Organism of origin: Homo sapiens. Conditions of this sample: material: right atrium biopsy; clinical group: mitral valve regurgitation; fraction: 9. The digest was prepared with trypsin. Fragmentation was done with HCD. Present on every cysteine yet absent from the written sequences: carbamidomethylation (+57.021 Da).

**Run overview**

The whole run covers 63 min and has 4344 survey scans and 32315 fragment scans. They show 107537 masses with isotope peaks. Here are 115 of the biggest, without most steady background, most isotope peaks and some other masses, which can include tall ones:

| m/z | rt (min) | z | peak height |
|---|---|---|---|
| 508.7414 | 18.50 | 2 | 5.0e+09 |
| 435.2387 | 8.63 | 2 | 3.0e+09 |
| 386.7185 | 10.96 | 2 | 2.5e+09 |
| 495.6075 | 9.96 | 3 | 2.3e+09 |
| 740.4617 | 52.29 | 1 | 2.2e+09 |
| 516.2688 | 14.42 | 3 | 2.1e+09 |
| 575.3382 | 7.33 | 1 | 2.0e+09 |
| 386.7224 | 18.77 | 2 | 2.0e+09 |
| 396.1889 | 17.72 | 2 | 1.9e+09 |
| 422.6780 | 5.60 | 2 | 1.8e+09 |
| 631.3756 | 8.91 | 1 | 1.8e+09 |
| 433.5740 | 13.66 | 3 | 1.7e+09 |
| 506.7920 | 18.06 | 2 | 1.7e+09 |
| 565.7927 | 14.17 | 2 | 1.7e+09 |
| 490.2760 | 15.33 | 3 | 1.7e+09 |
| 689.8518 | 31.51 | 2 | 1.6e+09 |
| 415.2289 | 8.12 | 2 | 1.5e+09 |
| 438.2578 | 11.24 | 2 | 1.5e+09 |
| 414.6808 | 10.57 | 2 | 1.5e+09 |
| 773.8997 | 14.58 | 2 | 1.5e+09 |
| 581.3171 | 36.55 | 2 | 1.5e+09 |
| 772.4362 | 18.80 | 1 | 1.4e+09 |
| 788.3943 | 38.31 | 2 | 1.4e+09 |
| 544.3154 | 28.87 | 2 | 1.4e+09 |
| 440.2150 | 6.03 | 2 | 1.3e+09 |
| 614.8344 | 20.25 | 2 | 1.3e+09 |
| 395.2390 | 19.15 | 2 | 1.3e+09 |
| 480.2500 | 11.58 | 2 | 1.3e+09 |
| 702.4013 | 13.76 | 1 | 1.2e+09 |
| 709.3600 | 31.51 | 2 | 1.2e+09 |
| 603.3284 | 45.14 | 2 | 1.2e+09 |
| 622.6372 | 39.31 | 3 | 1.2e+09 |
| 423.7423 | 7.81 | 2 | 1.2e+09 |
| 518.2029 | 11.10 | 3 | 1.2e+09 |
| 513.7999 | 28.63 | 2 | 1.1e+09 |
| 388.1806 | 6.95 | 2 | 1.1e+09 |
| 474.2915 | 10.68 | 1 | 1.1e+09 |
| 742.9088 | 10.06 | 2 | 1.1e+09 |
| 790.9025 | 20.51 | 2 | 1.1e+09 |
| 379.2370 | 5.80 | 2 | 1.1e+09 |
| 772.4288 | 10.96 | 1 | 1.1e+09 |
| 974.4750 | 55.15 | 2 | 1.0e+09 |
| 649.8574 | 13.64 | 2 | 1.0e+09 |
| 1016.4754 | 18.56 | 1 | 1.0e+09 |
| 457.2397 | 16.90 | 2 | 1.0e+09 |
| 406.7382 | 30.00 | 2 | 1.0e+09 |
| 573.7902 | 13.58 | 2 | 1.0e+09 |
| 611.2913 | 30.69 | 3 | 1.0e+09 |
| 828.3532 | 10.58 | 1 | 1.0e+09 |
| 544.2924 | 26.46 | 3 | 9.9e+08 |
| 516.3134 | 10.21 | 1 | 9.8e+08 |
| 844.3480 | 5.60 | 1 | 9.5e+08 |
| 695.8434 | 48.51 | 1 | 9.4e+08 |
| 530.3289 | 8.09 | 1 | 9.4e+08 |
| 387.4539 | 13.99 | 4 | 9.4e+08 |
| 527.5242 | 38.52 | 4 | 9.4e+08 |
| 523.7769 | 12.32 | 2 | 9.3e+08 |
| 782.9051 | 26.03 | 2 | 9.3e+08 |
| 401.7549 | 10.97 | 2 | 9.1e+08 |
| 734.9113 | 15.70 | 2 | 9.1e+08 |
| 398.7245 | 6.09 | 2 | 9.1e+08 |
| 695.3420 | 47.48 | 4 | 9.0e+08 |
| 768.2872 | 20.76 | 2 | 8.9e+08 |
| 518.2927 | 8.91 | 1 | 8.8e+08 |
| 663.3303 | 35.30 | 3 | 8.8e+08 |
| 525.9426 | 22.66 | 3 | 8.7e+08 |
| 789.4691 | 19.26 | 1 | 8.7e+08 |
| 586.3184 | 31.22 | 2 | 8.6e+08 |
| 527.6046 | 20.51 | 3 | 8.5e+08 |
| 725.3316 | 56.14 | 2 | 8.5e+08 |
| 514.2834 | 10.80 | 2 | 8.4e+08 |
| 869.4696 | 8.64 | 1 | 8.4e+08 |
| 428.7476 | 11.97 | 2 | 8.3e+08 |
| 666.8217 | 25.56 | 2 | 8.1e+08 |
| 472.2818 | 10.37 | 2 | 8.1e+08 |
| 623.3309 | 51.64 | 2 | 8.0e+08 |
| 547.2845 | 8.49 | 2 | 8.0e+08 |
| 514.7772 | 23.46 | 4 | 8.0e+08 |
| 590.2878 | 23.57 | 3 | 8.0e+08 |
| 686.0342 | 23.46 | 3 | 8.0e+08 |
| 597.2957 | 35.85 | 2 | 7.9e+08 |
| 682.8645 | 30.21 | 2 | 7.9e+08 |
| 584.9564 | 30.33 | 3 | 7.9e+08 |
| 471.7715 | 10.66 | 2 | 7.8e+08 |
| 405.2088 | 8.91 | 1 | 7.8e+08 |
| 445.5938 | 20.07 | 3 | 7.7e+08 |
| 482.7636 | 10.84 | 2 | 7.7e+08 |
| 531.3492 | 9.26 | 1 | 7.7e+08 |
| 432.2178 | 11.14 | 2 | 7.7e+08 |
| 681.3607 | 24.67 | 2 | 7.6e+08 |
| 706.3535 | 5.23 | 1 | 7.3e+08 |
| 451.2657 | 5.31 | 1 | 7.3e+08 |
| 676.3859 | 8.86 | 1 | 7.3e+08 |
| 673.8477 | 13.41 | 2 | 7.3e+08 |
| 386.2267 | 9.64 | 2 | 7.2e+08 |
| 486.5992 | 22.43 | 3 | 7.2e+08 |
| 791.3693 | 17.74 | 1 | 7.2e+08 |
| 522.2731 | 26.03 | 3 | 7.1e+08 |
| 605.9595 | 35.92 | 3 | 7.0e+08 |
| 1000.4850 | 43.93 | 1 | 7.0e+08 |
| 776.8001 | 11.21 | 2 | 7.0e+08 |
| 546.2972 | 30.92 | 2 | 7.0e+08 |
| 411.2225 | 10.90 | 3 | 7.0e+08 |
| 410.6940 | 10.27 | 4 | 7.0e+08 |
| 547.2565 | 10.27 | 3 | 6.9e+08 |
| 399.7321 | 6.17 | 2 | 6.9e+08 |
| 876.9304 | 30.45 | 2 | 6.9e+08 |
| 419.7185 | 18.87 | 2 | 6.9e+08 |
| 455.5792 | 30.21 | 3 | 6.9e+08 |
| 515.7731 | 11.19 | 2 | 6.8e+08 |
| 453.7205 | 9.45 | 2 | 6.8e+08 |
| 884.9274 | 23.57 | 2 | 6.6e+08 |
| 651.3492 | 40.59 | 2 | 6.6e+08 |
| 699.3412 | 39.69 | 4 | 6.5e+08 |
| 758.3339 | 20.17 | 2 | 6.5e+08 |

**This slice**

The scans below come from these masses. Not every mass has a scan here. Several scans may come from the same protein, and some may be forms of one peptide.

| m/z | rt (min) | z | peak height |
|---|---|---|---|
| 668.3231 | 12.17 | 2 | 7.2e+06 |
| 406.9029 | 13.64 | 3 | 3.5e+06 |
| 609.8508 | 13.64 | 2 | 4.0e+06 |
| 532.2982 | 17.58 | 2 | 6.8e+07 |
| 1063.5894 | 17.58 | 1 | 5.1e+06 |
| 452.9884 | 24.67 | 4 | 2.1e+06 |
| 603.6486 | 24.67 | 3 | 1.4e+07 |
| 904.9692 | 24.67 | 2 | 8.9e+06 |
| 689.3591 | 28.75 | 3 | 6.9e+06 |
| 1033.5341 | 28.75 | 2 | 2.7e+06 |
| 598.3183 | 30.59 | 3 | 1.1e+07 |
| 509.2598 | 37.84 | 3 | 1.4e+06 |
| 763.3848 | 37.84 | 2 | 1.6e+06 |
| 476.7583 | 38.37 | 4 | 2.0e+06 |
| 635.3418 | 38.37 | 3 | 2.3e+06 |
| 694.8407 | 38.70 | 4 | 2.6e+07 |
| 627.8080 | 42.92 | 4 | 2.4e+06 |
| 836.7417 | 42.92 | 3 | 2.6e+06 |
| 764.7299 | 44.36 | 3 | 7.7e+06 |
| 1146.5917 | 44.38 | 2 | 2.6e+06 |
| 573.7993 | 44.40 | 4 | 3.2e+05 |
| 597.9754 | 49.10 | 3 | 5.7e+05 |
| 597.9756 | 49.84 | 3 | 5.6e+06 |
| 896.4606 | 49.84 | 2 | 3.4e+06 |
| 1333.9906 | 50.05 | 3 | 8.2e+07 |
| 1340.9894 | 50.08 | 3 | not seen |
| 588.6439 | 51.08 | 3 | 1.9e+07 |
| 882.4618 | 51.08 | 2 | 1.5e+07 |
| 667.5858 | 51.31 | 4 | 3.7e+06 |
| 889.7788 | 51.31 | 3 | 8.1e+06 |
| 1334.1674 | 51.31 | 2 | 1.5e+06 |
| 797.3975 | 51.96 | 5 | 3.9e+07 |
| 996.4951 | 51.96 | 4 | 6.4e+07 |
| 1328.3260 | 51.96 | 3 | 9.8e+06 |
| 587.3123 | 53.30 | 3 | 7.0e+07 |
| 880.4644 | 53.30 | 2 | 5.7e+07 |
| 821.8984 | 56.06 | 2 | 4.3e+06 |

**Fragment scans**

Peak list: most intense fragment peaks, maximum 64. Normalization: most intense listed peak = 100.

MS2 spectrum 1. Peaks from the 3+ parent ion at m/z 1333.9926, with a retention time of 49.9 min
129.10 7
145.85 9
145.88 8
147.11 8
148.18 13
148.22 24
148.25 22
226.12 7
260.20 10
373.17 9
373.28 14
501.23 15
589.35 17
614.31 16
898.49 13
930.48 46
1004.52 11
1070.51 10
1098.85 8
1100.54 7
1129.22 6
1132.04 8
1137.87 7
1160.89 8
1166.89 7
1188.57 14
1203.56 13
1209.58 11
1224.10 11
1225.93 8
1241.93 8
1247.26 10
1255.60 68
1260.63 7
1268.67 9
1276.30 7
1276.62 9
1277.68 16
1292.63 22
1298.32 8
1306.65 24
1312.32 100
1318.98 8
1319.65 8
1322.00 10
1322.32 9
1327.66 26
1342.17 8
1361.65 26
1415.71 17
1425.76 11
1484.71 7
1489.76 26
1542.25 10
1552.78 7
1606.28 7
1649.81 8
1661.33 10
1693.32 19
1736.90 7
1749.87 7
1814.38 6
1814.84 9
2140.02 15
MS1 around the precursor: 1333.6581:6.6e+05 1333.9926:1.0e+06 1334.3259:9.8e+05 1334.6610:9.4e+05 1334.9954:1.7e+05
Sequences that fit: {"ATAEQISSQTGNKVHAIQCDVRDPDM[Oxidation]VQNTVSELIK as its M+1 isotope": "99%"}
Source protein: 2,4-dienoyl-CoA reductase [(3E)-enoyl-CoA-producing], mitochondrial (DECR1, Q16698)
Interpreted peaks:
mz,ion
129.10,y1-H2O
147.11,y1
226.12,b3-H2O
260.20,y2
373.17,b4
373.28,y3
501.23,b5
589.35,y5
614.31,b6
898.49,y16-CH4SO++
930.48,y16++
1070.51,b20++
1132.04,y19++
1224.10,y21++
1255.60,b23++
1260.63,y22-CH4SO++
1277.68,y11
1292.63,y22++
1312.32,prec-CH4SO+++
1327.66,prec-H2O+++
1342.17,y23++
1361.65,b25++
1415.71,b14
1425.76,y13-CH4SO
1484.71,b27++
1489.76,y13
1542.25,y27++
1552.78,b15
1649.81,y29++
1661.33,y30-CH4SO++
1693.32,y30++
1736.90,b17
1749.87,y31++
2140.02,b20

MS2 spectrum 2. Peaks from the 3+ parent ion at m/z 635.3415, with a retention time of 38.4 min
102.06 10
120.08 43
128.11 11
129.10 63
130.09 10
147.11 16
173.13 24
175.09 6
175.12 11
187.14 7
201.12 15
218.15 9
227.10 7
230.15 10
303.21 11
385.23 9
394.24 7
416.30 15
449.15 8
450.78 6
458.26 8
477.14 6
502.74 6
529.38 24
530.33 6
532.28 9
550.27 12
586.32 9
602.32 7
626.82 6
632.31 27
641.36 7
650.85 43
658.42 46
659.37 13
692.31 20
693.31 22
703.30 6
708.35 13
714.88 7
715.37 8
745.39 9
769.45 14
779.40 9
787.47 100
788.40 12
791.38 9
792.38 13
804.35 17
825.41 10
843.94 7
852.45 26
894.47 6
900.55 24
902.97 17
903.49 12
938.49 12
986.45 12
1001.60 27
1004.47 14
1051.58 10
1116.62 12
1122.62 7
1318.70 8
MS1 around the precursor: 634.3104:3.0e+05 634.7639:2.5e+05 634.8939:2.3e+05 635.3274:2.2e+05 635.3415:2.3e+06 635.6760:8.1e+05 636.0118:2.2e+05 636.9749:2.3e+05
Sequences that fit: {"VTKEQW[Oxidation]DTIEELIRK": "90%"}
Source protein: 2,4-dienoyl-CoA reductase [(3E)-enoyl-CoA-producing], mitochondrial (DECR1, Q16698)
Interpreted peaks:
mz,ion
102.06,immonium E
129.10,y1-H2O
130.09,y1-NH3
147.11,y1
173.13,a2
201.12,b2
230.15,int(TK)
303.21,y2
385.23,y6-H2O++
394.24,y6++
416.30,y3
450.78,y7++
458.26,b4
502.74,b8++
529.38,y4
550.27,b9-H2O++
586.32,b5
602.32,y14+++
650.85,y10-H2O++
658.42,y5
714.88,y11-H2O++
715.37,y11-NH3++
769.45,y6-H2O
779.40,y12-H2O++
787.47,y6
788.40,b6
843.94,y13-NH3++
852.45,y13++
900.55,y7
902.97,y14++
986.45,b8-H2O
1001.60,y8
1004.47,b8
1116.62,y9
1318.70,y10

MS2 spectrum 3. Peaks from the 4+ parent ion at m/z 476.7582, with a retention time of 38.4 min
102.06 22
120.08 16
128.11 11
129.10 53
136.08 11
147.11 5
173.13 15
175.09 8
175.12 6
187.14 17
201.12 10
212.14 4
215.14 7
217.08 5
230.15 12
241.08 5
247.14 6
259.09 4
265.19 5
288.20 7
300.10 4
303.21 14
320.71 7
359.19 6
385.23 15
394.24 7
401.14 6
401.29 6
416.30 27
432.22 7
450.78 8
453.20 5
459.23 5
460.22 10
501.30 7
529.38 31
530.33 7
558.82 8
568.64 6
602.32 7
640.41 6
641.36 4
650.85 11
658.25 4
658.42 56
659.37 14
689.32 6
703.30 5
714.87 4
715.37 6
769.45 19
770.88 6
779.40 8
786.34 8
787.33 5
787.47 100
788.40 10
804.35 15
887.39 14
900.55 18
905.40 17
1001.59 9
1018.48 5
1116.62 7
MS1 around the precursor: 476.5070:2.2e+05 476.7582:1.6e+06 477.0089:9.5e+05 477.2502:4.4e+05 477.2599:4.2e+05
The same neutral mass as scan 2, at another charge and at about the same time. Shared peaks include scan 2's y5, y6, y6++, y7, y7++, y8, y9 and y14+++.
Sequences that fit: {"VTKEQW[Oxidation]DTIEELIRK": "60%"}
Source protein: 2,4-dienoyl-CoA reductase [(3E)-enoyl-CoA-producing], mitochondrial (DECR1, Q16698), if the peptide is right
Interpreted peaks:
mz,ion
102.06,immonium E
129.10,y1-H2O
147.11,y1
173.13,a2
187.14,int(TI-CO)
201.12,b2
212.14,int(TK-H2O)
215.14,int(TI)
217.08,int(DT)
230.15,int(TK)
241.08,int(EE-H2O)
259.09,int(EE)
265.19,y4++
303.21,y2
320.71,y5-H2O++
359.19,int(TKE)
385.23,y6-H2O++
394.24,y6++
416.30,y3
450.78,y7++
501.30,y8++
529.38,y4
558.82,y9++
568.64,y13+++
602.32,y14+++
640.41,y5-H2O
650.85,y10-H2O++
658.42,y5
714.87,y11-H2O++
715.37,y11-NH3++
769.45,y6-H2O
779.40,y12-H2O++
787.47,y6
788.40,b6
900.55,y7
1001.59,y8
1116.62,y9

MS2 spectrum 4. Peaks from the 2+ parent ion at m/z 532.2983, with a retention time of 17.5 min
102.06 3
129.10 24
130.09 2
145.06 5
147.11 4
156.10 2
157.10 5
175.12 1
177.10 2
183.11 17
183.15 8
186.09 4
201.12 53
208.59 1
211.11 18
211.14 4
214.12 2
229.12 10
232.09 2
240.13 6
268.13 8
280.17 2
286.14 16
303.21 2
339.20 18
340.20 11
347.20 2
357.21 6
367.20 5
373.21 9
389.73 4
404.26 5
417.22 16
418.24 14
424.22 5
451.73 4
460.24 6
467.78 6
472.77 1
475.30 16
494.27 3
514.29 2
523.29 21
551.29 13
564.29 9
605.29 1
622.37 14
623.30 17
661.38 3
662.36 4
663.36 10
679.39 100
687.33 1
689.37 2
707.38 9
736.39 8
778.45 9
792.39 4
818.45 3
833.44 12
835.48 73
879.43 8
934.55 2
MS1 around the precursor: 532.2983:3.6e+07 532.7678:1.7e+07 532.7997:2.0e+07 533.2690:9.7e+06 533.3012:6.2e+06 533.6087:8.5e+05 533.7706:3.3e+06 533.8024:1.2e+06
Sequences that fit: {"EVGVGFATRK": "99%"}
Source protein: Fatty acid-binding protein, adipocyte (FABP4, P15090)
Interpreted peaks:
mz,ion
102.06,a1
129.10,y1-H2O
130.09,y1-NH3
147.11,y1
157.10,int(VG)
201.12,a2
211.11,b2-H2O
214.12,int(GVG)
229.12,b2
268.13,b3-H2O
286.14,b3
303.21,y2
340.20,y6++
367.20,b4-H2O
389.73,y7++
404.26,y3
418.24,y8++
424.22,b5-H2O
467.78,y9++
475.30,y4
523.29,prec-H2O++
622.37,y5
661.38,y6-H2O
662.36,y6-NH3
679.39,y6
778.45,y7
818.45,y8-NH3
835.48,y8
934.55,y9

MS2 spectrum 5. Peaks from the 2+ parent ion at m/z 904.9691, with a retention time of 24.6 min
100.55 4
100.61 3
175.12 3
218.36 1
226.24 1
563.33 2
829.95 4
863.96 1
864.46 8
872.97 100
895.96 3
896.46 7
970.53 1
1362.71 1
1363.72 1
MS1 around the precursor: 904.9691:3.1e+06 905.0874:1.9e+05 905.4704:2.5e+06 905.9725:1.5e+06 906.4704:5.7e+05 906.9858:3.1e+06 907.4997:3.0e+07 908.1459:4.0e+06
Sequences that fit: {"RKLVSQEEM[Oxidation]EFIQR": "60%"}
Source protein: Alpha-ketoglutarate dehydrogenase component 4 (KGD4, P82909), if the peptide is right
Interpreted peaks:
mz,ion
175.12,y1
563.33,y4
872.97,prec-CH4SO++
895.96,prec-H2O++
896.46,prec-NH3++
970.53,b8

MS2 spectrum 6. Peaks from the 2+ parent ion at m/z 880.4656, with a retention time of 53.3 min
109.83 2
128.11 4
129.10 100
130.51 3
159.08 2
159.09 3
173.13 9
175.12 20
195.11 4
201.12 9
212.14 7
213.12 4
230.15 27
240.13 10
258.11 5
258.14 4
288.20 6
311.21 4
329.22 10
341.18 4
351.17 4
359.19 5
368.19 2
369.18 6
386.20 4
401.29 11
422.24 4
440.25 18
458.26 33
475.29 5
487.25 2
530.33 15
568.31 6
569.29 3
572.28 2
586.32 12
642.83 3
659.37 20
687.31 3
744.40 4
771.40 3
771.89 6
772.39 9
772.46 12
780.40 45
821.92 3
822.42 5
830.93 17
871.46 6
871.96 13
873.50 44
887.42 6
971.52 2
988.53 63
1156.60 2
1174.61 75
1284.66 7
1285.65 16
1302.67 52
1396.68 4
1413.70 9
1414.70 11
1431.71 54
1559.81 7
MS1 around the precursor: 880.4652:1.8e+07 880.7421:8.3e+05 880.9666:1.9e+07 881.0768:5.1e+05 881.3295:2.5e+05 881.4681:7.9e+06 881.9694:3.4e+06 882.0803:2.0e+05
Relative to scan 2, the neutral mass is about 144.09 Da lighter. Shared peaks include that scan's b2, b4 and b5. Shifted by that mass, divided by the ion's charge: that scan's y10 to 1174.61 (y9 here), y13++ to 780.40 (y12++ here), y14++ to 830.93 (y13++ here).
Sequences that fit: {"VTKEQWDTIEELIR": "99%"}
Source protein: 2,4-dienoyl-CoA reductase [(3E)-enoyl-CoA-producing], mitochondrial (DECR1, Q16698)
Interpreted peaks:
mz,ion
159.09,immonium W
173.13,a2
175.12,y1
201.12,b2
212.14,int(TK-H2O)
230.15,int(TK)
240.13,int(KE-H2O)
258.11,int(EQ)
258.14,int(KE)
288.20,y2
311.21,b3-H2O
329.22,b3
341.18,int(TKE-H2O)
359.19,int(TKE)
368.19,int(KEQ-H2O)
386.20,int(KEQ)
401.29,y3
440.25,b4-H2O
458.26,b4
487.25,int(TKEQ)
530.33,y4
568.31,b5-H2O
569.29,b5-NH3
572.28,int(KEQW)
586.32,b5
642.83,y10-H2O++
659.37,y5
744.40,a6
771.40,y12-H2O++
771.89,y12-NH3++
772.39,b6
772.46,y6
780.40,y12++
821.92,y13-H2O++
822.42,y13-NH3++
830.93,y13++
871.46,prec-H2O++
871.96,prec-NH3++
873.50,y7
887.42,b7
988.53,y8
1156.60,y9-H2O
1174.61,y9
1284.66,y10-H2O
1285.65,y10-NH3
1302.67,y10
1413.70,y11-H2O
1414.70,y11-H2O iso1
1431.71,y11
1559.81,y12

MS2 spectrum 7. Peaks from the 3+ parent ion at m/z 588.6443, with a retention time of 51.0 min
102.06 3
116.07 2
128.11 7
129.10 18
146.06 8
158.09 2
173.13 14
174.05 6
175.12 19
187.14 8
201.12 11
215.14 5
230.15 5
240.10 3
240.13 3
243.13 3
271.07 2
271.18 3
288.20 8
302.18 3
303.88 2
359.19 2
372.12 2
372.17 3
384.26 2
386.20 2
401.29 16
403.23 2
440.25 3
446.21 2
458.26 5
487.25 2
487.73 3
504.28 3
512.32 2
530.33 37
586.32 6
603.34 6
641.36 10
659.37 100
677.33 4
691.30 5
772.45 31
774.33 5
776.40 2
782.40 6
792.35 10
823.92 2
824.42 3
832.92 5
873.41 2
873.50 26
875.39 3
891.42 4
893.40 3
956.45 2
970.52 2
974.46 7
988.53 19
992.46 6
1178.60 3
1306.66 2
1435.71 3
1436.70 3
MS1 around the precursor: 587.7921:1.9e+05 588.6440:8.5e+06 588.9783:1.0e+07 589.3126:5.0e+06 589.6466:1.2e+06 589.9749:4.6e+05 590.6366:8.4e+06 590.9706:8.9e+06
Compared with scan 6, this peptide measures about 3.99 Da heavier. The peaks in common include scan 6's y1, y2, y3, y4, y5, y6, y7 and y8. Moved by the same mass: that scan's b6 to 776.40, b7 to 891.42, y9 to 1178.60, y10 to 1306.66, y11 to 1435.71.
Sequences that fit: {"VTKEQW[Trp->Kynurenin]DTIEELIR": "90%"}
Source protein: 2,4-dienoyl-CoA reductase [(3E)-enoyl-CoA-producing], mitochondrial (DECR1, Q16698)
Interpreted peaks:
mz,ion
102.06,immonium E
158.09,y1-NH3
173.13,a2
175.12,y1
187.14,int(TI-CO)
201.12,b2
215.14,int(TI)
230.15,int(TK)
243.13,int(IE)
271.18,y2-NH3
288.20,y2
359.19,int(TKE)
372.17,int(IEE)
384.26,y3-NH3
386.20,int(KEQ)
401.29,y3
440.25,b4-H2O
446.21,b7++
458.26,b4
487.25,int(TKEQ)
487.73,b8-H2O++
512.32,y4-H2O
530.33,y4
586.32,b5
641.36,y5-H2O
659.37,y5
772.45,y6
776.40,b6
782.40,y12++
823.92,y13-H2O++
824.42,y13-H2O++ iso1
832.92,y13++
873.41,b7-H2O
873.50,y7
891.42,b7
970.52,y8-H2O
974.46,b8-H2O
988.53,y8
992.46,b8
1178.60,y9
1306.66,y10
1435.71,y11
1436.70,y11 iso1

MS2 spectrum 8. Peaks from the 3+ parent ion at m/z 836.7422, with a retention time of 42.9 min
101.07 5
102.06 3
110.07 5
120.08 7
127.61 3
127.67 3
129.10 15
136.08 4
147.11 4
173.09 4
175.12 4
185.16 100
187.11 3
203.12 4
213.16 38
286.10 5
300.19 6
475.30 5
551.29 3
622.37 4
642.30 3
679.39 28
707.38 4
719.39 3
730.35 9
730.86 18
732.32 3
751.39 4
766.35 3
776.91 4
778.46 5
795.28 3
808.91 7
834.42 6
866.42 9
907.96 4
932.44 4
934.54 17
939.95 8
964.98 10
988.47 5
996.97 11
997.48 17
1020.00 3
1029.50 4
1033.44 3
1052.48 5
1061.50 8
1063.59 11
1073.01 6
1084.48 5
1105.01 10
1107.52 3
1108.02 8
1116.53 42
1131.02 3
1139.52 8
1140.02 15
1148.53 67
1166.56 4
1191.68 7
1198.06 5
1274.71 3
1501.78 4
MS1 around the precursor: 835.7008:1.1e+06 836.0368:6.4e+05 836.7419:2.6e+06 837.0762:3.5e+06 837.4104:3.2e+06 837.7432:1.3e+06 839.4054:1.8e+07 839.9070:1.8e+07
Against scan 4, the neutral mass is about 1444.62 Da heavier. Shared peaks include that scan's y1, y4, y5, y6, y7 and y9.
Sequences that fit: {"LVSSENFDDYM[Oxidation]KEVGVGFATRK": "99%"}
Source protein: Fatty acid-binding protein, adipocyte (FABP4, P15090)
Interpreted peaks:
mz,ion
102.06,immonium E
120.08,immonium F
129.10,y1-H2O
136.08,immonium Y
147.11,y1
173.09,int(AT)
185.16,a2
187.11,int(VS)
213.16,b2
300.19,b3
475.30,y4
622.37,y5
679.39,y6
719.39,y13-CH4SO++
751.39,y13++
776.91,y14-CH4SO++
778.46,y7
808.91,y14++
834.42,y15-CH4SO++
866.42,y15++
907.96,y16-CH4SO++
934.54,y9
939.95,y16++
964.98,y17-CH4SO++
988.47,y17-NH3++
996.97,y17++
997.48,y17++ iso1
1029.50,y18-CH4SO++
1052.48,y18-H2O++
1061.50,y18++
1063.59,y10
1073.01,y19-CH4SO++
1105.01,y19++
1116.53,y20-CH4SO++
1139.52,y20-H2O++
1140.02,y20-NH3++
1148.53,y20++
1191.68,y11
1198.06,y21++
1274.71,y12-CH4SO
1501.78,y13

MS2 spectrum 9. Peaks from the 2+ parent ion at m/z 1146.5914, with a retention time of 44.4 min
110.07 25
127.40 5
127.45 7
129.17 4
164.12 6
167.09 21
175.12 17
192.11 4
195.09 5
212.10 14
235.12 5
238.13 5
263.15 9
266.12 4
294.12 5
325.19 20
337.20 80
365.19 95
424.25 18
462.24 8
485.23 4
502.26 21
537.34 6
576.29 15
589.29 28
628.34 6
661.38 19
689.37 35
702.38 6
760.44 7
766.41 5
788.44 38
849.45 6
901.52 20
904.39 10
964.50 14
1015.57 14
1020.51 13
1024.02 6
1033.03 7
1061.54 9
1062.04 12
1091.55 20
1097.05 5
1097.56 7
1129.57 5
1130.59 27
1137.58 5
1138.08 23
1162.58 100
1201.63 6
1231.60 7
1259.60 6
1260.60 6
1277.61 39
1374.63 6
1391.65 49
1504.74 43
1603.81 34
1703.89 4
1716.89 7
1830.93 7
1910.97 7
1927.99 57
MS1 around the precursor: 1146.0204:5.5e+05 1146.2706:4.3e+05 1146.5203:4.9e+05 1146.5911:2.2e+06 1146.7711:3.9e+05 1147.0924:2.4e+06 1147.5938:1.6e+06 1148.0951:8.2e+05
Sequences that fit: {"VAGHPNIVINN[Deamidated]AAGNFISPTER": "99%"}
Source protein: 2,4-dienoyl-CoA reductase [(3E)-enoyl-CoA-producing], mitochondrial (DECR1, Q16698)
Interpreted peaks:
mz,ion
110.07,immonium H
167.09,int(GH-CO)
175.12,y1
195.09,int(GH)
212.10,int(PN)
235.12,int(HP)
266.12,int(AGH)
325.19,int(PNI)
337.20,a4
365.19,b4
424.25,int(PNIV)
462.24,b5
485.23,y4-NH3
502.26,y4
537.34,int(PNIVI)
576.29,b6
589.29,y5
661.38,a7
689.37,b7
702.38,y6
760.44,a8
788.44,b8
849.45,y7
901.52,b9
964.50,y18++
1015.57,b10
1020.51,y9
1024.02,y19-H2O++
1033.03,y19++
1061.54,y20++
1062.04,y20++ iso1
1091.55,y10
1097.05,y21++
1097.56,y21++ iso1
1130.59,b11
1137.58,prec-H2O++
1138.08,prec-NH3++
1162.58,y11
1201.63,b12
1259.60,y12-H2O
1260.60,y12-H2O iso1
1277.61,y12
1374.63,y13-NH3
1391.65,y13
1504.74,y14
1603.81,y15
1703.89,b17
1716.89,y16
1830.93,y17
1910.97,y18-NH3
1927.99,y18

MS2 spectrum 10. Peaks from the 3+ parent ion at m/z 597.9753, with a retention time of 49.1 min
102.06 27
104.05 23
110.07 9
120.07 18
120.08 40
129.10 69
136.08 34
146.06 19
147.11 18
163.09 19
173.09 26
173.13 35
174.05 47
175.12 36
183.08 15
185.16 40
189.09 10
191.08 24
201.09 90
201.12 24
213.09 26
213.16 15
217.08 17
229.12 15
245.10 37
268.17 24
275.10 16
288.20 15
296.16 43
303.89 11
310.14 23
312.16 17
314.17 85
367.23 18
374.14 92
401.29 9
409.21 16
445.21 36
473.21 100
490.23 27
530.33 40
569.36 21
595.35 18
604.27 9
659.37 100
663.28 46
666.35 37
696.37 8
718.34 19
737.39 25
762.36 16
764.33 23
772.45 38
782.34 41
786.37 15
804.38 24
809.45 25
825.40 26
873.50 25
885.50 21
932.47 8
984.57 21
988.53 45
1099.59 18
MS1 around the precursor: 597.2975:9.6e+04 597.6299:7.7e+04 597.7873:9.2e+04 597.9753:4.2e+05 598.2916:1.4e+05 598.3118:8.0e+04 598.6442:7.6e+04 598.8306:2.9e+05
Compared with scan 6, the neutral mass is about 31.99 Da heavier. Recurring here: that scan's y1, y2, y3, y4, y5, y6, y7 and y8. Shifted by that mass: that scan's b6 to 804.38.
Sequences that fit: {"VTKEQW[Dioxidation]DTIEELIR": "80%"}
Source protein: 2,4-dienoyl-CoA reductase [(3E)-enoyl-CoA-producing], mitochondrial (DECR1, Q16698), if the peptide is right
Interpreted peaks:
mz,ion
102.06,immonium E
173.13,a2
175.12,y1
201.12,b2
288.20,y2
401.29,y3
530.33,y4
604.27,int(KEQW[Dioxidation])
659.37,y5
772.45,y6
786.37,b6-H2O
804.38,b6
873.50,y7
988.53,y8

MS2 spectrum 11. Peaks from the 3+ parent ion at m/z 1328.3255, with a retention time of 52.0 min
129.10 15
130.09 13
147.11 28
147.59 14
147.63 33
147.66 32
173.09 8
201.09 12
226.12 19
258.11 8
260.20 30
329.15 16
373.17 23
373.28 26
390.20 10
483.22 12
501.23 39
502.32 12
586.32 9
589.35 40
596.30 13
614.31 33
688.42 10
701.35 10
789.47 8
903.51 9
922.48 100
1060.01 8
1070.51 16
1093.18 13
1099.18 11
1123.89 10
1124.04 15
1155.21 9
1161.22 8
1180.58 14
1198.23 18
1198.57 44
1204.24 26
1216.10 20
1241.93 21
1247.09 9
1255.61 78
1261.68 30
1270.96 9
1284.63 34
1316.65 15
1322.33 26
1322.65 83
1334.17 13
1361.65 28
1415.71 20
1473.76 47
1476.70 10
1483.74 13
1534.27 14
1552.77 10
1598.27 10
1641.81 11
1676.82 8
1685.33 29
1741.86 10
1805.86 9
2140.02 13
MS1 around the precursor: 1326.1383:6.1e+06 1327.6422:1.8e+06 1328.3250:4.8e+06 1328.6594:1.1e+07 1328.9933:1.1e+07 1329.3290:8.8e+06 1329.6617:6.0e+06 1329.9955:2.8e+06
Sequences that fit: {"ATAEQISSQTGNKVHAIQCDVRDPDMVQNTVSELIK": "99%"}
Source protein: 2,4-dienoyl-CoA reductase [(3E)-enoyl-CoA-producing], mitochondrial (DECR1, Q16698)
Interpreted peaks:
mz,ion
129.10,y1-H2O
130.09,y1-NH3
147.11,y1
173.09,b2
201.09,int(AE)
226.12,b3-H2O
258.11,int(EQ)
260.20,y2
329.15,int(AEQ)
373.17,b4
373.28,y3
483.22,b5-H2O
501.23,b5
502.32,y4
586.32,a6
589.35,y5
596.30,b6-H2O
614.31,b6
688.42,y6
701.35,b7
789.47,y7
903.51,y8
922.48,y16++
1060.01,y18++
1070.51,b20++
1124.04,y19++
1180.58,y20++
1216.10,y21++
1247.09,b23-NH3++
1255.61,b23++
1261.68,y11
1270.96,y34+++
1284.63,y22++
1316.65,b13
1322.33,prec-H2O+++
1322.65,prec-NH3+++
1334.17,y23++
1361.65,b25++
1415.71,b14
1473.76,y13
1476.70,b27++
1483.74,y26++
1534.27,y27++
1552.77,b15
1641.81,y29++
1676.82,y30-NH3++
1685.33,y30++
1741.86,y31++
2140.02,b20

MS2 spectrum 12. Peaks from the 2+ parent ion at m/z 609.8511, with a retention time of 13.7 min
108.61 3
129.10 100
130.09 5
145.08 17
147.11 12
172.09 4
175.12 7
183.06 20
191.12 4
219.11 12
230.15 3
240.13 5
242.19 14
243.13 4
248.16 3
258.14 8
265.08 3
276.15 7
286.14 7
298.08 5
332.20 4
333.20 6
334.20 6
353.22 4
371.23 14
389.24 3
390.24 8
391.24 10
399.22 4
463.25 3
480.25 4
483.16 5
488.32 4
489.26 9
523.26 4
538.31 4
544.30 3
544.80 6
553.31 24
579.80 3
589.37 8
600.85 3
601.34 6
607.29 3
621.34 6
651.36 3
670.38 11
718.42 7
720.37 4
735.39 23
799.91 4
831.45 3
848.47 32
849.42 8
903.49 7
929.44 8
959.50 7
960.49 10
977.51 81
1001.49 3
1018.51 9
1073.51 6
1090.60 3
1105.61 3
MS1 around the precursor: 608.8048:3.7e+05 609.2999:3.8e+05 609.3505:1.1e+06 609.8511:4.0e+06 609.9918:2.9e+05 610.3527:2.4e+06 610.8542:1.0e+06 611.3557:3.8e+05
Sequences that fit: {"LKEINFRGNK": "99%"}
Source protein: Leucine-rich repeat-containing protein 47 (LRRC47, Q8N1G4)
Interpreted peaks:
mz,ion
129.10,y1-H2O
130.09,y1-NH3
147.11,y1
230.15,int(KE-CO)
240.13,int(KE-H2O)
242.19,b2
243.13,int(EI)
258.14,int(KE)
353.22,b3-H2O
371.23,b3
480.25,y8-H2O++
489.26,y8++
544.30,y9-H2O++
544.80,y9-NH3++
553.31,y9++
600.85,prec-H2O++
601.34,prec-NH3++
621.34,y5
735.39,y6
831.45,y7-NH3
848.47,y7
959.50,y8-H2O
960.49,y8-NH3
977.51,y8
1105.61,y9

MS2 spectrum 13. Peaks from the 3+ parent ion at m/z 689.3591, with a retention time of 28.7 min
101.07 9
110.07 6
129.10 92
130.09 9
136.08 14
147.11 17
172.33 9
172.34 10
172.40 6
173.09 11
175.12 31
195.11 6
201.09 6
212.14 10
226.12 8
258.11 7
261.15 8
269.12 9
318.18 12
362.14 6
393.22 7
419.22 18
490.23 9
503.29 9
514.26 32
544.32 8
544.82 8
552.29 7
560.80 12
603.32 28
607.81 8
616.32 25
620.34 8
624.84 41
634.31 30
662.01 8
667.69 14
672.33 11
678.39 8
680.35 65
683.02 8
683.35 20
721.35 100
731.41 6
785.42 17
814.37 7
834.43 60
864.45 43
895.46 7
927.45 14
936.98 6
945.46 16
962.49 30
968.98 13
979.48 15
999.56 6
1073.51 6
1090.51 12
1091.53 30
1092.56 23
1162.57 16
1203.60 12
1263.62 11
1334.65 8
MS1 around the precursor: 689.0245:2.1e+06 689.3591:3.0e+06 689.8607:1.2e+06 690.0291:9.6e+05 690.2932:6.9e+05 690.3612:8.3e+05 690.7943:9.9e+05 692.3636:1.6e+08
Sequences that fit: {"KM[Oxidation]DVLKATAEQISSQTGNK as its M+1 isotope": "99%"}
Source protein: 2,4-dienoyl-CoA reductase [(3E)-enoyl-CoA-producing], mitochondrial (DECR1, Q16698)
Interpreted peaks:
mz,ion
101.07,immonium Q
129.10,y1-H2O
130.09,y1-NH3
147.11,y1
173.09,int(AT)
201.09,int(AE)
212.14,b2-CH4SO
258.11,int(EQ)
261.15,y2
318.18,y3
362.14,int(M[Oxidation]DV)
393.22,b7-NH3++
419.22,y4
490.23,b4
552.29,b10++
603.32,b5
607.81,b11-NH3++
616.32,b11++
634.31,y6
667.69,prec-CH4SO+++
683.02,prec-H2O+++
683.35,prec-NH3+++
721.35,y7
731.41,b6
785.42,b7-NH3
834.43,y8
895.46,y17++
936.98,y18-CH4SO++
945.46,y9-NH3
962.49,y9
968.98,y18++
1073.51,y10-H2O
1091.53,y10
1162.57,y11
1263.62,y12
1334.65,y13

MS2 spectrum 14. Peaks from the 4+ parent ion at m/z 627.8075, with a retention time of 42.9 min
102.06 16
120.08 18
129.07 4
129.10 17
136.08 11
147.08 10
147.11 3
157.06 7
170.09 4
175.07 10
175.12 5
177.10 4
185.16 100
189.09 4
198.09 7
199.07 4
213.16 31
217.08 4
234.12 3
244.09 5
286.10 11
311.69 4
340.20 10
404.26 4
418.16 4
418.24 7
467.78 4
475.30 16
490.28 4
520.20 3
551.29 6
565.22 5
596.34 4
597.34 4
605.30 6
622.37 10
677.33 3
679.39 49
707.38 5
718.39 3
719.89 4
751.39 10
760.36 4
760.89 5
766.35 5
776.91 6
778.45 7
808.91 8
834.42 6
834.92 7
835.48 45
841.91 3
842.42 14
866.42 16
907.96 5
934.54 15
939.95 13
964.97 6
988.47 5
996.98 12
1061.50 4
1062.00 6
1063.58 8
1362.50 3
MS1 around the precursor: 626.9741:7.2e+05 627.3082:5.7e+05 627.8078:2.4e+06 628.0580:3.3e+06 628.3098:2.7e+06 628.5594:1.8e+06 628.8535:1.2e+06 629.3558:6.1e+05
Same neutral mass as scan 8, in a different charge state and at about the same time. Shared peaks include scan 8's y9, y10, y13++, y14++, y15++, y16++, y17++ and y18++.
Sequences that fit: {"LVSSENFDDYM[Oxidation]KEVGVGFATRK": "99%"}
Source protein: Fatty acid-binding protein, adipocyte (FABP4, P15090)
Interpreted peaks:
mz,ion
102.06,immonium E
120.08,immonium F
129.10,y1-H2O
136.08,immonium Y
147.08,int(SS-CO)
147.11,y1
157.06,int(SS-H2O)
175.07,int(SS)
185.16,a2
189.09,int(SE-CO)
199.07,int(SE-H2O)
213.16,b2
217.08,int(SE)
244.09,int(EN)
311.69,y5++
340.20,y6++
404.26,y3
418.16,int(SSEN)
418.24,y8++
467.78,y9++
475.30,y4
596.34,y11++
622.37,y5
679.39,y6
751.39,y13++
776.91,y14-CH4SO++
778.45,y7
808.91,y14++
834.42,y15-CH4SO++
834.92,y15-CH4SO++ iso1
835.48,y8
866.42,y15++
907.96,y16-CH4SO++
934.54,y9
939.95,y16++
964.97,y17-CH4SO++
988.47,y17-NH3++
996.98,y17++
1061.50,y18++
1062.00,y18++ iso1
1063.58,y10
Probably mixed in: RLDEYTQEEIDAFPR (3+, m/z 627.97): y1 175.12, y4 490.28, y5 605.30, b5 677.33, y6 718.39

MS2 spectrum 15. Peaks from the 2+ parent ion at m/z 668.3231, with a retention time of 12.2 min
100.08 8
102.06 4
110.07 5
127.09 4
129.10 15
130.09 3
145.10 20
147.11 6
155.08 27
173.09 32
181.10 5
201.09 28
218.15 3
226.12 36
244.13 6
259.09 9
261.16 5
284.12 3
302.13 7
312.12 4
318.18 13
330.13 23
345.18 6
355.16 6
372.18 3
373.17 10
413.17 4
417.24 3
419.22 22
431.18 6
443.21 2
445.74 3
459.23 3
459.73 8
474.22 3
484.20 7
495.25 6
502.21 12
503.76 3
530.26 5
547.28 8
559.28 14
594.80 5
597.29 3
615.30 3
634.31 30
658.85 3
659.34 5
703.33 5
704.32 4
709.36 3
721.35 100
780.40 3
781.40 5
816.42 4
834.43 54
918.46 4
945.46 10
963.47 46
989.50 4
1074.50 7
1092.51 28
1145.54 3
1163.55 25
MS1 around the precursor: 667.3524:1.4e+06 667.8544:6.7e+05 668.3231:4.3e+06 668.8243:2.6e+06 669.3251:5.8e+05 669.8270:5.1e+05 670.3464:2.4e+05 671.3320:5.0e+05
Against scan 11, the neutral mass is about 2647.32 Da lighter. The peaks in common include scan 11's b2, b4 and y1.
Sequences that fit: {"ATAEQ[Deamidated]ISSQTGNK": "99%"}
Source protein: 2,4-dienoyl-CoA reductase [(3E)-enoyl-CoA-producing], mitochondrial (DECR1, Q16698)
Interpreted peaks:
mz,ion
102.06,immonium E
129.10,y1-H2O
130.09,y1-NH3
145.10,a2
147.11,y1
155.08,b2-H2O
173.09,b2
201.09,int(AE)
226.12,b3-H2O
244.13,b3
259.09,int(EQ[Deamidated])
261.16,y2
284.12,int(TAE-H2O)
302.13,int(TAE)
312.12,int(AEQ[Deamidated]-H2O)
318.18,y3
330.13,int(AEQ[Deamidated])
345.18,a4
355.16,b4-H2O
372.18,int(EQ[Deamidated]I)
373.17,b4
419.22,y4
431.18,int(TAEQ[Deamidated])
443.21,int(AEQ[Deamidated]I)
474.22,a5
484.20,b5-H2O
502.21,b5
530.26,y5-NH3
547.28,y5
597.29,b6-H2O
615.30,b6
634.31,y6
703.33,y7-H2O
704.32,y7-NH3
721.35,y7
816.42,y8-H2O
834.43,y8
945.46,y9-H2O
963.47,y9
1074.50,y10-H2O
1092.51,y10
1145.54,y11-H2O
1163.55,y11

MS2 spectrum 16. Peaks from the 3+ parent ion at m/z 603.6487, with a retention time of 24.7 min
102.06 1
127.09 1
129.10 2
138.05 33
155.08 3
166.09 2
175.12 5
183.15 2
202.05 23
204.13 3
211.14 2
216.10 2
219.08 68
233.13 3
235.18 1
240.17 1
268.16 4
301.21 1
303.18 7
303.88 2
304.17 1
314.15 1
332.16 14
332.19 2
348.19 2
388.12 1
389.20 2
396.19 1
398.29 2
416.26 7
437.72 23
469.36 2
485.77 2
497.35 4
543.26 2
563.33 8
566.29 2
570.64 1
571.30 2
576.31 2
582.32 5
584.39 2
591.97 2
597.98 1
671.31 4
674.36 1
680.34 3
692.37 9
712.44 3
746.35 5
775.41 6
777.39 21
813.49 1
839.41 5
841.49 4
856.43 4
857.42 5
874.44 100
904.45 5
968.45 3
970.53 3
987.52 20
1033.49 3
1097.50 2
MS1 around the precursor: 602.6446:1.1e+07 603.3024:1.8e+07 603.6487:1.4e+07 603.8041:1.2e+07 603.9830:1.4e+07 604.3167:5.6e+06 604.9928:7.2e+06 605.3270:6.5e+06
Sequences that fit: {"RKLVSQEEM[Oxidation]EFIQR": "90%"}
Source protein: Alpha-ketoglutarate dehydrogenase component 4 (KGD4, P82909)
Interpreted peaks:
mz,ion
102.06,immonium E
175.12,y1
303.18,y2
398.29,b3
416.26,y3
469.36,a4
485.77,b8++
497.35,b4
563.33,y4
582.32,prec-CH4SO+++
584.39,b5
597.98,prec-NH3+++
674.36,y5-H2O
692.37,y5
712.44,b6
775.41,y6-CH4SO
813.49,a7
839.41,y6
841.49,b7
904.45,y7-CH4SO
968.45,y7
970.53,b8
1033.49,y8-CH4SO
1097.50,y8
Probably mixed in: AM[Oxidation]LPPNSFQGK (2+, m/z 603.30): y2 204.13, b2 219.08, b3 332.16, y3 332.19, y5 566.29, y6 680.34, y7 777.39, y8 874.44, y9 987.52

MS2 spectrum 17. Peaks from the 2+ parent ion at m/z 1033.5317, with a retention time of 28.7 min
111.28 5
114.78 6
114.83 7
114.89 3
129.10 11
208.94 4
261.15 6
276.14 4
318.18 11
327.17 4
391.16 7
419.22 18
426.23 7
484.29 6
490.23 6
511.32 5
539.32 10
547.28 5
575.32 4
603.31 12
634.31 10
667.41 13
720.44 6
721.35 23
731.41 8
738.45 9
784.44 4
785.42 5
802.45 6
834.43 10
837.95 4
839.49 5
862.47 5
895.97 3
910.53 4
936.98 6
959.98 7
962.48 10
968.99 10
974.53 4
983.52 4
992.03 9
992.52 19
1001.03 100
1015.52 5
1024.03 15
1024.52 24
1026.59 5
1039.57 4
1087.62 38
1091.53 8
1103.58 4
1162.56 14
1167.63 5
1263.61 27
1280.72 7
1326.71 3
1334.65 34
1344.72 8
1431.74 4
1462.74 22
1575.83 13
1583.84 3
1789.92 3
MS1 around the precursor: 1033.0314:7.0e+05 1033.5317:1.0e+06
Sequences that fit: {"KM[Oxidation]DVLKATAEQISSQTGNK as its M+1 isotope": "99%"}
Source protein: 2,4-dienoyl-CoA reductase [(3E)-enoyl-CoA-producing], mitochondrial (DECR1, Q16698)
Interpreted peaks:
mz,ion
129.10,y1-H2O
261.15,y2
276.14,b2
318.18,y3
327.17,b3-CH4SO
391.16,b3
419.22,y4
426.23,b4-CH4SO
490.23,b4
539.32,b5-CH4SO
547.28,y5
575.32,a5
603.31,b5
634.31,y6
667.41,b6-CH4SO
721.35,y7
731.41,b6
738.45,b7-CH4SO
784.44,b7-H2O
785.42,b7-NH3
802.45,b7
834.43,y8
837.95,y16++
839.49,b8-CH4SO
910.53,b9-CH4SO
936.98,y18-CH4SO++
959.98,b18++
962.48,y9
968.99,y18++
974.53,b9
1001.03,prec-CH4SO++
1024.03,prec-H2O++
1024.52,prec-NH3++
1039.57,b10-CH4SO
1091.53,y10
1103.58,b10
1162.56,y11
1167.63,b11-CH4SO
1263.61,y12
1280.72,b12-CH4SO
1326.71,b12-H2O
1334.65,y13
1344.72,b12
1431.74,b13
1462.74,y14
1575.83,y15
1789.92,y17

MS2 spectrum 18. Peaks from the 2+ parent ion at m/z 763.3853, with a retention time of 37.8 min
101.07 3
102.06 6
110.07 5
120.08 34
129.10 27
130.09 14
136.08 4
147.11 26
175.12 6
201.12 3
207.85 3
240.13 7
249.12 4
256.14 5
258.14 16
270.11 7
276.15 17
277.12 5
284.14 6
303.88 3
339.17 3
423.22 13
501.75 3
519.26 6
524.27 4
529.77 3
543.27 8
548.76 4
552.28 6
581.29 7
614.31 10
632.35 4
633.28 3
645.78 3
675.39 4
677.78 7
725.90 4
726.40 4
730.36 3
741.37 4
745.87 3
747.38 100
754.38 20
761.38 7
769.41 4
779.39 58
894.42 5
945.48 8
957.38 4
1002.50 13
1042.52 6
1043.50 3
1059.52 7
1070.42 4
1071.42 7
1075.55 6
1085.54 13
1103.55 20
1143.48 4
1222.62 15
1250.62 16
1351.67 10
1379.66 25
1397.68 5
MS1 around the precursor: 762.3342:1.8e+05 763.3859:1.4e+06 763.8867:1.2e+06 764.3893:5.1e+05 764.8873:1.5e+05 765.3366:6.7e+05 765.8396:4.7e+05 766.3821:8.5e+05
Sequences that fit: {"GAFSRLDPTGTFEK": "99%"}
Source protein: 2,4-dienoyl-CoA reductase [(3E)-enoyl-CoA-producing], mitochondrial (DECR1, Q16698)
Interpreted peaks:
mz,ion
101.07,a2
102.06,immonium E
120.08,immonium F
129.10,y1-H2O
130.09,y1-NH3
147.11,y1
249.12,int(TF)
258.14,y2-H2O
276.15,y2
277.12,int(FE)
423.22,y3
501.75,b10++
519.26,b5
524.27,y4
543.27,b11-H2O++
552.28,b11++
581.29,y5
632.35,b6
633.28,int(PTGTFE)
730.36,b7-NH3
747.38,b7
754.38,prec-H2O++
761.38,y7-H2O
779.39,y7
894.42,y8
945.48,b9
1002.50,b10
1075.55,a11
1085.54,b11-H2O
1103.55,b11
1222.62,a12
1250.62,b12
1379.66,b13

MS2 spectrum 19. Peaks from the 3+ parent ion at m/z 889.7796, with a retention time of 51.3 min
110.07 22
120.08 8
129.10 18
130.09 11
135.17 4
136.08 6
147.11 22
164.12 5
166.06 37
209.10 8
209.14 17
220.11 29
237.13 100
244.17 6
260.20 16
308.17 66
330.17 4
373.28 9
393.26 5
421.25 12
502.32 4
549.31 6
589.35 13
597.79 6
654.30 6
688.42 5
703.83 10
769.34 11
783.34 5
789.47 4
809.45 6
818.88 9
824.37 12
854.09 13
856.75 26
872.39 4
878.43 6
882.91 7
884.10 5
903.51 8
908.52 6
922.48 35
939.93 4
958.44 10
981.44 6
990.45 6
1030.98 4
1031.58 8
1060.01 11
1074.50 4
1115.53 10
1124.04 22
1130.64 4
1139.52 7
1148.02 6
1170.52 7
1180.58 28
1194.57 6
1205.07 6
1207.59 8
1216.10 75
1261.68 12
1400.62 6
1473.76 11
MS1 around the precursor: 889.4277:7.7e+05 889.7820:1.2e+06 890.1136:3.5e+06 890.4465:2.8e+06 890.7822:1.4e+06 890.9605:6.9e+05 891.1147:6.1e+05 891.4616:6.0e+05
Relative to scan 11, this peptide measures about 1315.64 Da lighter. Recurring here: scan 11's y8, y11, y13, y16++, y18++, y19++, y20++ and y21++. Moved by the same mass, divided by the ion's charge: that scan's b15 to 237.13 (b2 here), b20 to 824.37 (b7 here), b23++ to 597.79 (b10++ here), b25++ to 703.83 (b12++ here), b27++ to 818.88 (b14++ here).
Sequences that fit: {"VHAIQCDVRDPDMVQNTVSELIK": "99%"}
Source protein: 2,4-dienoyl-CoA reductase [(3E)-enoyl-CoA-producing], mitochondrial (DECR1, Q16698)
Interpreted peaks:
mz,ion
110.07,immonium H
129.10,y1-H2O
130.09,y1-NH3
147.11,y1
209.10,int(HA)
209.14,a2
237.13,b2
260.20,y2
308.17,b3
330.17,int(SEL)
373.28,y3
393.26,a4
421.25,b4
502.32,y4
549.31,b5
589.35,y5
597.79,b10++
688.42,y6
703.83,b12++
769.34,b13++
789.47,y7
818.88,b14++
824.37,b7
856.75,y22+++
882.91,b15++
884.10,prec-NH3+++
903.51,y8
922.48,y16++
939.93,b16++
981.44,b17-H2O++
990.45,b17++
1030.98,b18-H2O++
1060.01,y18++
1074.50,b19-H2O++
1115.53,y19-NH3++
1124.04,y19++
1130.64,y10
1139.52,b20-NH3++
1148.02,b20++
1180.58,y20++
1194.57,b10
1207.59,y21-NH3++
1216.10,y21++
1261.68,y11
1473.76,y13

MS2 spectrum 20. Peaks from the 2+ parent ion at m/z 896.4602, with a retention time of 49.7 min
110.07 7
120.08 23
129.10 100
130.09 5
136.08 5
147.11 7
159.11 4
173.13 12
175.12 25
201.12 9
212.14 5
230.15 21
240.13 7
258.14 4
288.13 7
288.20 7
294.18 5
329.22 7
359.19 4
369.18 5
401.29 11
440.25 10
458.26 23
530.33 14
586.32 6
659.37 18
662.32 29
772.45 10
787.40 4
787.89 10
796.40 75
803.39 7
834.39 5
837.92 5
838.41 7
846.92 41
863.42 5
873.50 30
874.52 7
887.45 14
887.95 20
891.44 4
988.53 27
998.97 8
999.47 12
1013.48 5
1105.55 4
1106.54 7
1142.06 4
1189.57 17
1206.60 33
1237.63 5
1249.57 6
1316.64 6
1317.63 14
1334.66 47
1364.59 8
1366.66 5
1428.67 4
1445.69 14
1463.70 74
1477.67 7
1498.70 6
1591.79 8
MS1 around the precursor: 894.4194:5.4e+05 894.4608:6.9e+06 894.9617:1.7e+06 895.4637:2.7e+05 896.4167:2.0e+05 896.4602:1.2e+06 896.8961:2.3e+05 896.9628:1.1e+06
Compared with scan 6, this peptide measures about 31.99 Da heavier. Recurring here: that scan's y1, y2, y3, y4, y5, y6, y7 and y8. Moved by the same mass, divided by the ion's charge: that scan's y9 to 1206.60, y10 to 1334.66, y11 to 1463.70, y12 to 1591.79, y12++ to 796.40.
Sequences that fit: {"VTKEQW[Dioxidation]DTIEELIR": "90%"}
Source protein: 2,4-dienoyl-CoA reductase [(3E)-enoyl-CoA-producing], mitochondrial (DECR1, Q16698)
Interpreted peaks:
mz,ion
173.13,a2
175.12,y1
201.12,b2
212.14,int(TK-H2O)
230.15,int(TK)
240.13,int(KE-H2O)
258.14,int(KE)
288.20,y2
329.22,b3
359.19,int(TKE)
401.29,y3
440.25,b4-H2O
458.26,b4
530.33,y4
586.32,b5
659.37,y5
772.45,y6
787.40,y12-H2O++
787.89,y12-NH3++
796.40,y12++
837.92,y13-H2O++
838.41,y13-NH3++
846.92,y13++
873.50,y7
887.45,prec-H2O++
887.95,prec-NH3++
988.53,y8
1189.57,y9-NH3
1206.60,y9
1316.64,y10-H2O
1317.63,y10-NH3
1334.66,y10
1445.69,y11-H2O
1463.70,y11
1591.79,y12

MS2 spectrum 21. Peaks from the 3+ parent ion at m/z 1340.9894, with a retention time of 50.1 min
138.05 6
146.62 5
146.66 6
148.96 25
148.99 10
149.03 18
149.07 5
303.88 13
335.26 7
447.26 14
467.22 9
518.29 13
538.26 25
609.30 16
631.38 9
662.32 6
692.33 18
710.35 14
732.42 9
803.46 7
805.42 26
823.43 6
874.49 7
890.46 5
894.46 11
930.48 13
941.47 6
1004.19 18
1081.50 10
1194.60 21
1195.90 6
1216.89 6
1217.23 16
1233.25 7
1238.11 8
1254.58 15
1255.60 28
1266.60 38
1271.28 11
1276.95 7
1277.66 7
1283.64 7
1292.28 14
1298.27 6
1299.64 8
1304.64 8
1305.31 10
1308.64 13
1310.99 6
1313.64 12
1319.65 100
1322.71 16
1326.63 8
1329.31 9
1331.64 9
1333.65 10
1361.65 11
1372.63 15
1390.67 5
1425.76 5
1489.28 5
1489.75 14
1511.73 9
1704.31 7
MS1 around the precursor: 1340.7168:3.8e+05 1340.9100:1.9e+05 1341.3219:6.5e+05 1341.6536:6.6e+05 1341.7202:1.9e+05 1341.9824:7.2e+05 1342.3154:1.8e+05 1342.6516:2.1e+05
Sequences that fit: {"ATAEQISSQTGNKVHAIQCDVRDPDM[Oxidation]VQNTVSELIK plus a sodium ion in place of a proton (+21.982 Da), site not determined": "40%"}
Source protein: 2,4-dienoyl-CoA reductase [(3E)-enoyl-CoA-producing], mitochondrial (DECR1, Q16698), if the peptide is right
Interpreted peaks:
mz,ion
930.48,y16++
1081.50,b20++
1266.60,b23++
1277.66,y11
1319.65,prec-CH4SO+++
1372.63,b25++
1425.76,y13-CH4SO
1489.75,y13
1704.31,y30++

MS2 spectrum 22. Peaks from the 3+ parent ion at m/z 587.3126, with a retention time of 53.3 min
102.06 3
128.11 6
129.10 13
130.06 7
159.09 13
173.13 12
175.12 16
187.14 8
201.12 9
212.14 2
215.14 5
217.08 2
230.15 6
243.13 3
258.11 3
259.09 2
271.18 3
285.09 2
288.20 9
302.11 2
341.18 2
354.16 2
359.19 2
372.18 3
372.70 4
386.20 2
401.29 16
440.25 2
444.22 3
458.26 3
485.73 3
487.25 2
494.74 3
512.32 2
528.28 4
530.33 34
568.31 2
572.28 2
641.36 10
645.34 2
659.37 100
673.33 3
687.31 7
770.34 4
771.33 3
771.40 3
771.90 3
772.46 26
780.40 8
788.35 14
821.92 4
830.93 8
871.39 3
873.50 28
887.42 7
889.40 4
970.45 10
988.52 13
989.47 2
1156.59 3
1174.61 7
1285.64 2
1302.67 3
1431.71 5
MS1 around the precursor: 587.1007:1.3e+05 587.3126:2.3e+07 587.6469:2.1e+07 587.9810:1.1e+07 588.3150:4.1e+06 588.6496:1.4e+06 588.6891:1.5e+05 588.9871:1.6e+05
The same neutral mass as scan 6, at another charge and at about the same time. The peaks in common include that scan's y6, y7, y8, y9, y10, y11, y12++ and y13++.
Sequences that fit: {"VTKEQWDTIEELIR": "99%"}
Source protein: 2,4-dienoyl-CoA reductase [(3E)-enoyl-CoA-producing], mitochondrial (DECR1, Q16698)
Interpreted peaks:
mz,ion
102.06,immonium E
159.09,immonium W
173.13,a2
175.12,y1
187.14,int(TI-CO)
201.12,b2
212.14,int(TK-H2O)
215.14,int(TI)
217.08,int(DT)
230.15,int(TK)
243.13,int(IE)
258.11,int(EQ)
259.09,int(EE)
271.18,y2-NH3
288.20,y2
302.11,int(WD)
341.18,int(TKE-H2O)
354.16,int(IEE-H2O)
359.19,int(TKE)
372.18,int(IEE)
386.20,int(KEQ)
401.29,y3
440.25,b4-H2O
444.22,b7++
458.26,b4
485.73,b8-H2O++
487.25,int(TKEQ)
494.74,b8++
512.32,y4-H2O
530.33,y4
568.31,b5-H2O
572.28,int(KEQW)
641.36,y5-H2O
659.37,y5
771.40,y12-H2O++
771.90,y12-NH3++
772.46,y6
780.40,y12++
821.92,y13-H2O++
830.93,y13++
873.50,y7
887.42,b7
988.52,y8
1156.59,y9-H2O
1174.61,y9
1285.64,y10-NH3
1302.67,y10
1431.71,y11

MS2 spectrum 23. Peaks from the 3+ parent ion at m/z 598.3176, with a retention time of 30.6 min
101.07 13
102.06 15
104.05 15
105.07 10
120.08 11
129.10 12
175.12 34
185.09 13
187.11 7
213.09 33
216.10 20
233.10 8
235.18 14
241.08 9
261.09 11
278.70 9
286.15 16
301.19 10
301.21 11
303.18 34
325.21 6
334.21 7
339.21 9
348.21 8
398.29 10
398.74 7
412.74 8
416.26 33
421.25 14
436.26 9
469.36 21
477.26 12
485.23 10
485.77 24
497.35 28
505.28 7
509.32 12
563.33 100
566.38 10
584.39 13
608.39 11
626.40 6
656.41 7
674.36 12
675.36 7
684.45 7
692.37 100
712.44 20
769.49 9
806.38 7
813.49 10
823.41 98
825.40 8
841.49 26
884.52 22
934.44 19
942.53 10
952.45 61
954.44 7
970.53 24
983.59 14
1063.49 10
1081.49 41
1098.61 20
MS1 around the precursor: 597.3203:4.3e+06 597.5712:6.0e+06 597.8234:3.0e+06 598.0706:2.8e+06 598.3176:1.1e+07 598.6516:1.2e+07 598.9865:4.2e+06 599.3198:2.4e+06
Against scan 16, the neutral mass is about 15.99 Da lighter. Recurring here: that scan's b7, b8, b8++, y1, y2, y3, y4 and y5. Shifted by that mass: that scan's y6 to 823.41, y7 to 952.45, y8 to 1081.49.
Sequences that fit: {"RKLVSQEEMEFIQR": "99%"}
Source protein: Alpha-ketoglutarate dehydrogenase component 4 (KGD4, P82909)
Interpreted peaks:
mz,ion
101.07,immonium Q
102.06,immonium E
104.05,immonium M
120.08,immonium F
175.12,y1
187.11,int(VS)
216.10,int(SQ)
233.10,int(EM-CO)
261.09,int(EM)
286.15,y2-NH3
303.18,y2
348.21,b6-NH3++
398.29,b3
412.74,b7-NH3++
416.26,y3
421.25,b7++
469.36,a4
477.26,b8-NH3++
485.77,b8++
497.35,b4
563.33,y4
566.38,b5-H2O
584.39,b5
674.36,y5-H2O
684.45,a6
692.37,y5
712.44,b6
806.38,y6-NH3
813.49,a7
823.41,y6
841.49,b7
934.44,y7-H2O
942.53,a8
952.45,y7
970.53,b8
1063.49,y8-H2O
1081.49,y8

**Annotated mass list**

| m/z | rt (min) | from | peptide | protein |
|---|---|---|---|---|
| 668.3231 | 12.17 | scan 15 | ATAEQ[Deamidated]ISSQTGNK | DECR1 |
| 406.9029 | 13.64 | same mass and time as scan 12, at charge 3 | LKEINFRGNK | LRRC47 |
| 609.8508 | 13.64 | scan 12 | LKEINFRGNK | LRRC47 |
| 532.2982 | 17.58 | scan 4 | EVGVGFATRK | FABP4 |
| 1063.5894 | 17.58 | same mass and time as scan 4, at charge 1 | EVGVGFATRK | FABP4 |
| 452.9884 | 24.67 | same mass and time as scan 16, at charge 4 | RKLVSQEEM[Oxidation]EFIQR | KGD4 |
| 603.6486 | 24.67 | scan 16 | RKLVSQEEM[Oxidation]EFIQR | KGD4 |
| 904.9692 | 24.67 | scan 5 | RKLVSQEEM[Oxidation]EFIQR (uncertain) | KGD4, if the peptide is right |
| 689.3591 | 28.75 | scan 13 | KM[Oxidation]DVLKATAEQISSQTGNK as its M+1 isotope | DECR1 |
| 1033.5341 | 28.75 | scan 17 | KM[Oxidation]DVLKATAEQISSQTGNK as its M+1 isotope | DECR1 |
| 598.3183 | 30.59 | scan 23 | RKLVSQEEMEFIQR | KGD4 |
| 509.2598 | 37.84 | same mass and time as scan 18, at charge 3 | GAFSRLDPTGTFEK | DECR1 |
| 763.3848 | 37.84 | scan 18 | GAFSRLDPTGTFEK | DECR1 |
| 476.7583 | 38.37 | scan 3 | VTKEQW[Oxidation]DTIEELIRK (uncertain) | DECR1, if the peptide is right |
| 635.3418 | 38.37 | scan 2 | VTKEQW[Oxidation]DTIEELIRK | DECR1 |
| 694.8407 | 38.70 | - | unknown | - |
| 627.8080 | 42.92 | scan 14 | LVSSENFDDYM[Oxidation]KEVGVGFATRK | FABP4 |
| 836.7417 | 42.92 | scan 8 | LVSSENFDDYM[Oxidation]KEVGVGFATRK | FABP4 |
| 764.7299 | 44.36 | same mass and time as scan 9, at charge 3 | VAGHPNIVINN[Deamidated]AAGNFISPTER | DECR1 |
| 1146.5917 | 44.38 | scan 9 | VAGHPNIVINN[Deamidated]AAGNFISPTER | DECR1 |
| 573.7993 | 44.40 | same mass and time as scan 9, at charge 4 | VAGHPNIVINN[Deamidated]AAGNFISPTER | DECR1 |
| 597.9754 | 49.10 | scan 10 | VTKEQW[Dioxidation]DTIEELIR (uncertain) | DECR1, if the peptide is right |
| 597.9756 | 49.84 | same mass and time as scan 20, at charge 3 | VTKEQW[Dioxidation]DTIEELIR | DECR1 |
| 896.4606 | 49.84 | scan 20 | VTKEQW[Dioxidation]DTIEELIR | DECR1 |
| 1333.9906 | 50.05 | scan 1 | ATAEQISSQTGNKVHAIQCDVRDPDM[Oxidation]VQNTVSELIK as its M+1 isotope | DECR1 |
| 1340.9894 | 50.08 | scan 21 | ATAEQISSQTGNKVHAIQCDVRDPDM[Oxidation]VQNTVSELIK and a sodium ion in place of a proton (+21.982 Da), position not fixed by the fragments (only a guess) | DECR1, if the peptide is right |
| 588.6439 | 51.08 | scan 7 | VTKEQW[Trp->Kynurenin]DTIEELIR | DECR1 |
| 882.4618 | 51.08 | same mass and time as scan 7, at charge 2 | VTKEQW[Trp->Kynurenin]DTIEELIR | DECR1 |
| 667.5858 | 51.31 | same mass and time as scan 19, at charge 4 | VHAIQCDVRDPDMVQNTVSELIK | DECR1 |
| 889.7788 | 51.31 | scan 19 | VHAIQCDVRDPDMVQNTVSELIK | DECR1 |
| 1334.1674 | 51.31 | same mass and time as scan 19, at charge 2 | VHAIQCDVRDPDMVQNTVSELIK | DECR1 |
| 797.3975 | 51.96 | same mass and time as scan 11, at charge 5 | ATAEQISSQTGNKVHAIQCDVRDPDMVQNTVSELIK | DECR1 |
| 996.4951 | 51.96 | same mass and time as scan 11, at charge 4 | ATAEQISSQTGNKVHAIQCDVRDPDMVQNTVSELIK | DECR1 |
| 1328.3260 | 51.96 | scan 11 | ATAEQISSQTGNKVHAIQCDVRDPDMVQNTVSELIK | DECR1 |
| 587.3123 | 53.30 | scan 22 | VTKEQWDTIEELIR | DECR1 |
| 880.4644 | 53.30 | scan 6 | VTKEQWDTIEELIR | DECR1 |
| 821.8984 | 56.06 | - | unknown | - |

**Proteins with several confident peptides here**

- Scans 1, 2, 6, 7, 9, 11, 13, 15, 17, 18, 19, 20 and 22: 8 peptides of 2,4-dienoyl-CoA reductase [(3E)-enoyl-CoA-producing], mitochondrial (DECR1, Q16698). These scans cover residues 92-155, 247-260 and 317-331 of its 335 residues. Scans 3, 10 and 21 may belong here too.
- Scans 4, 8 and 14: 2 peptides of Fatty acid-binding protein, adipocyte (FABP4, P15090). These scans cover residues 11-32 of its 132 residues.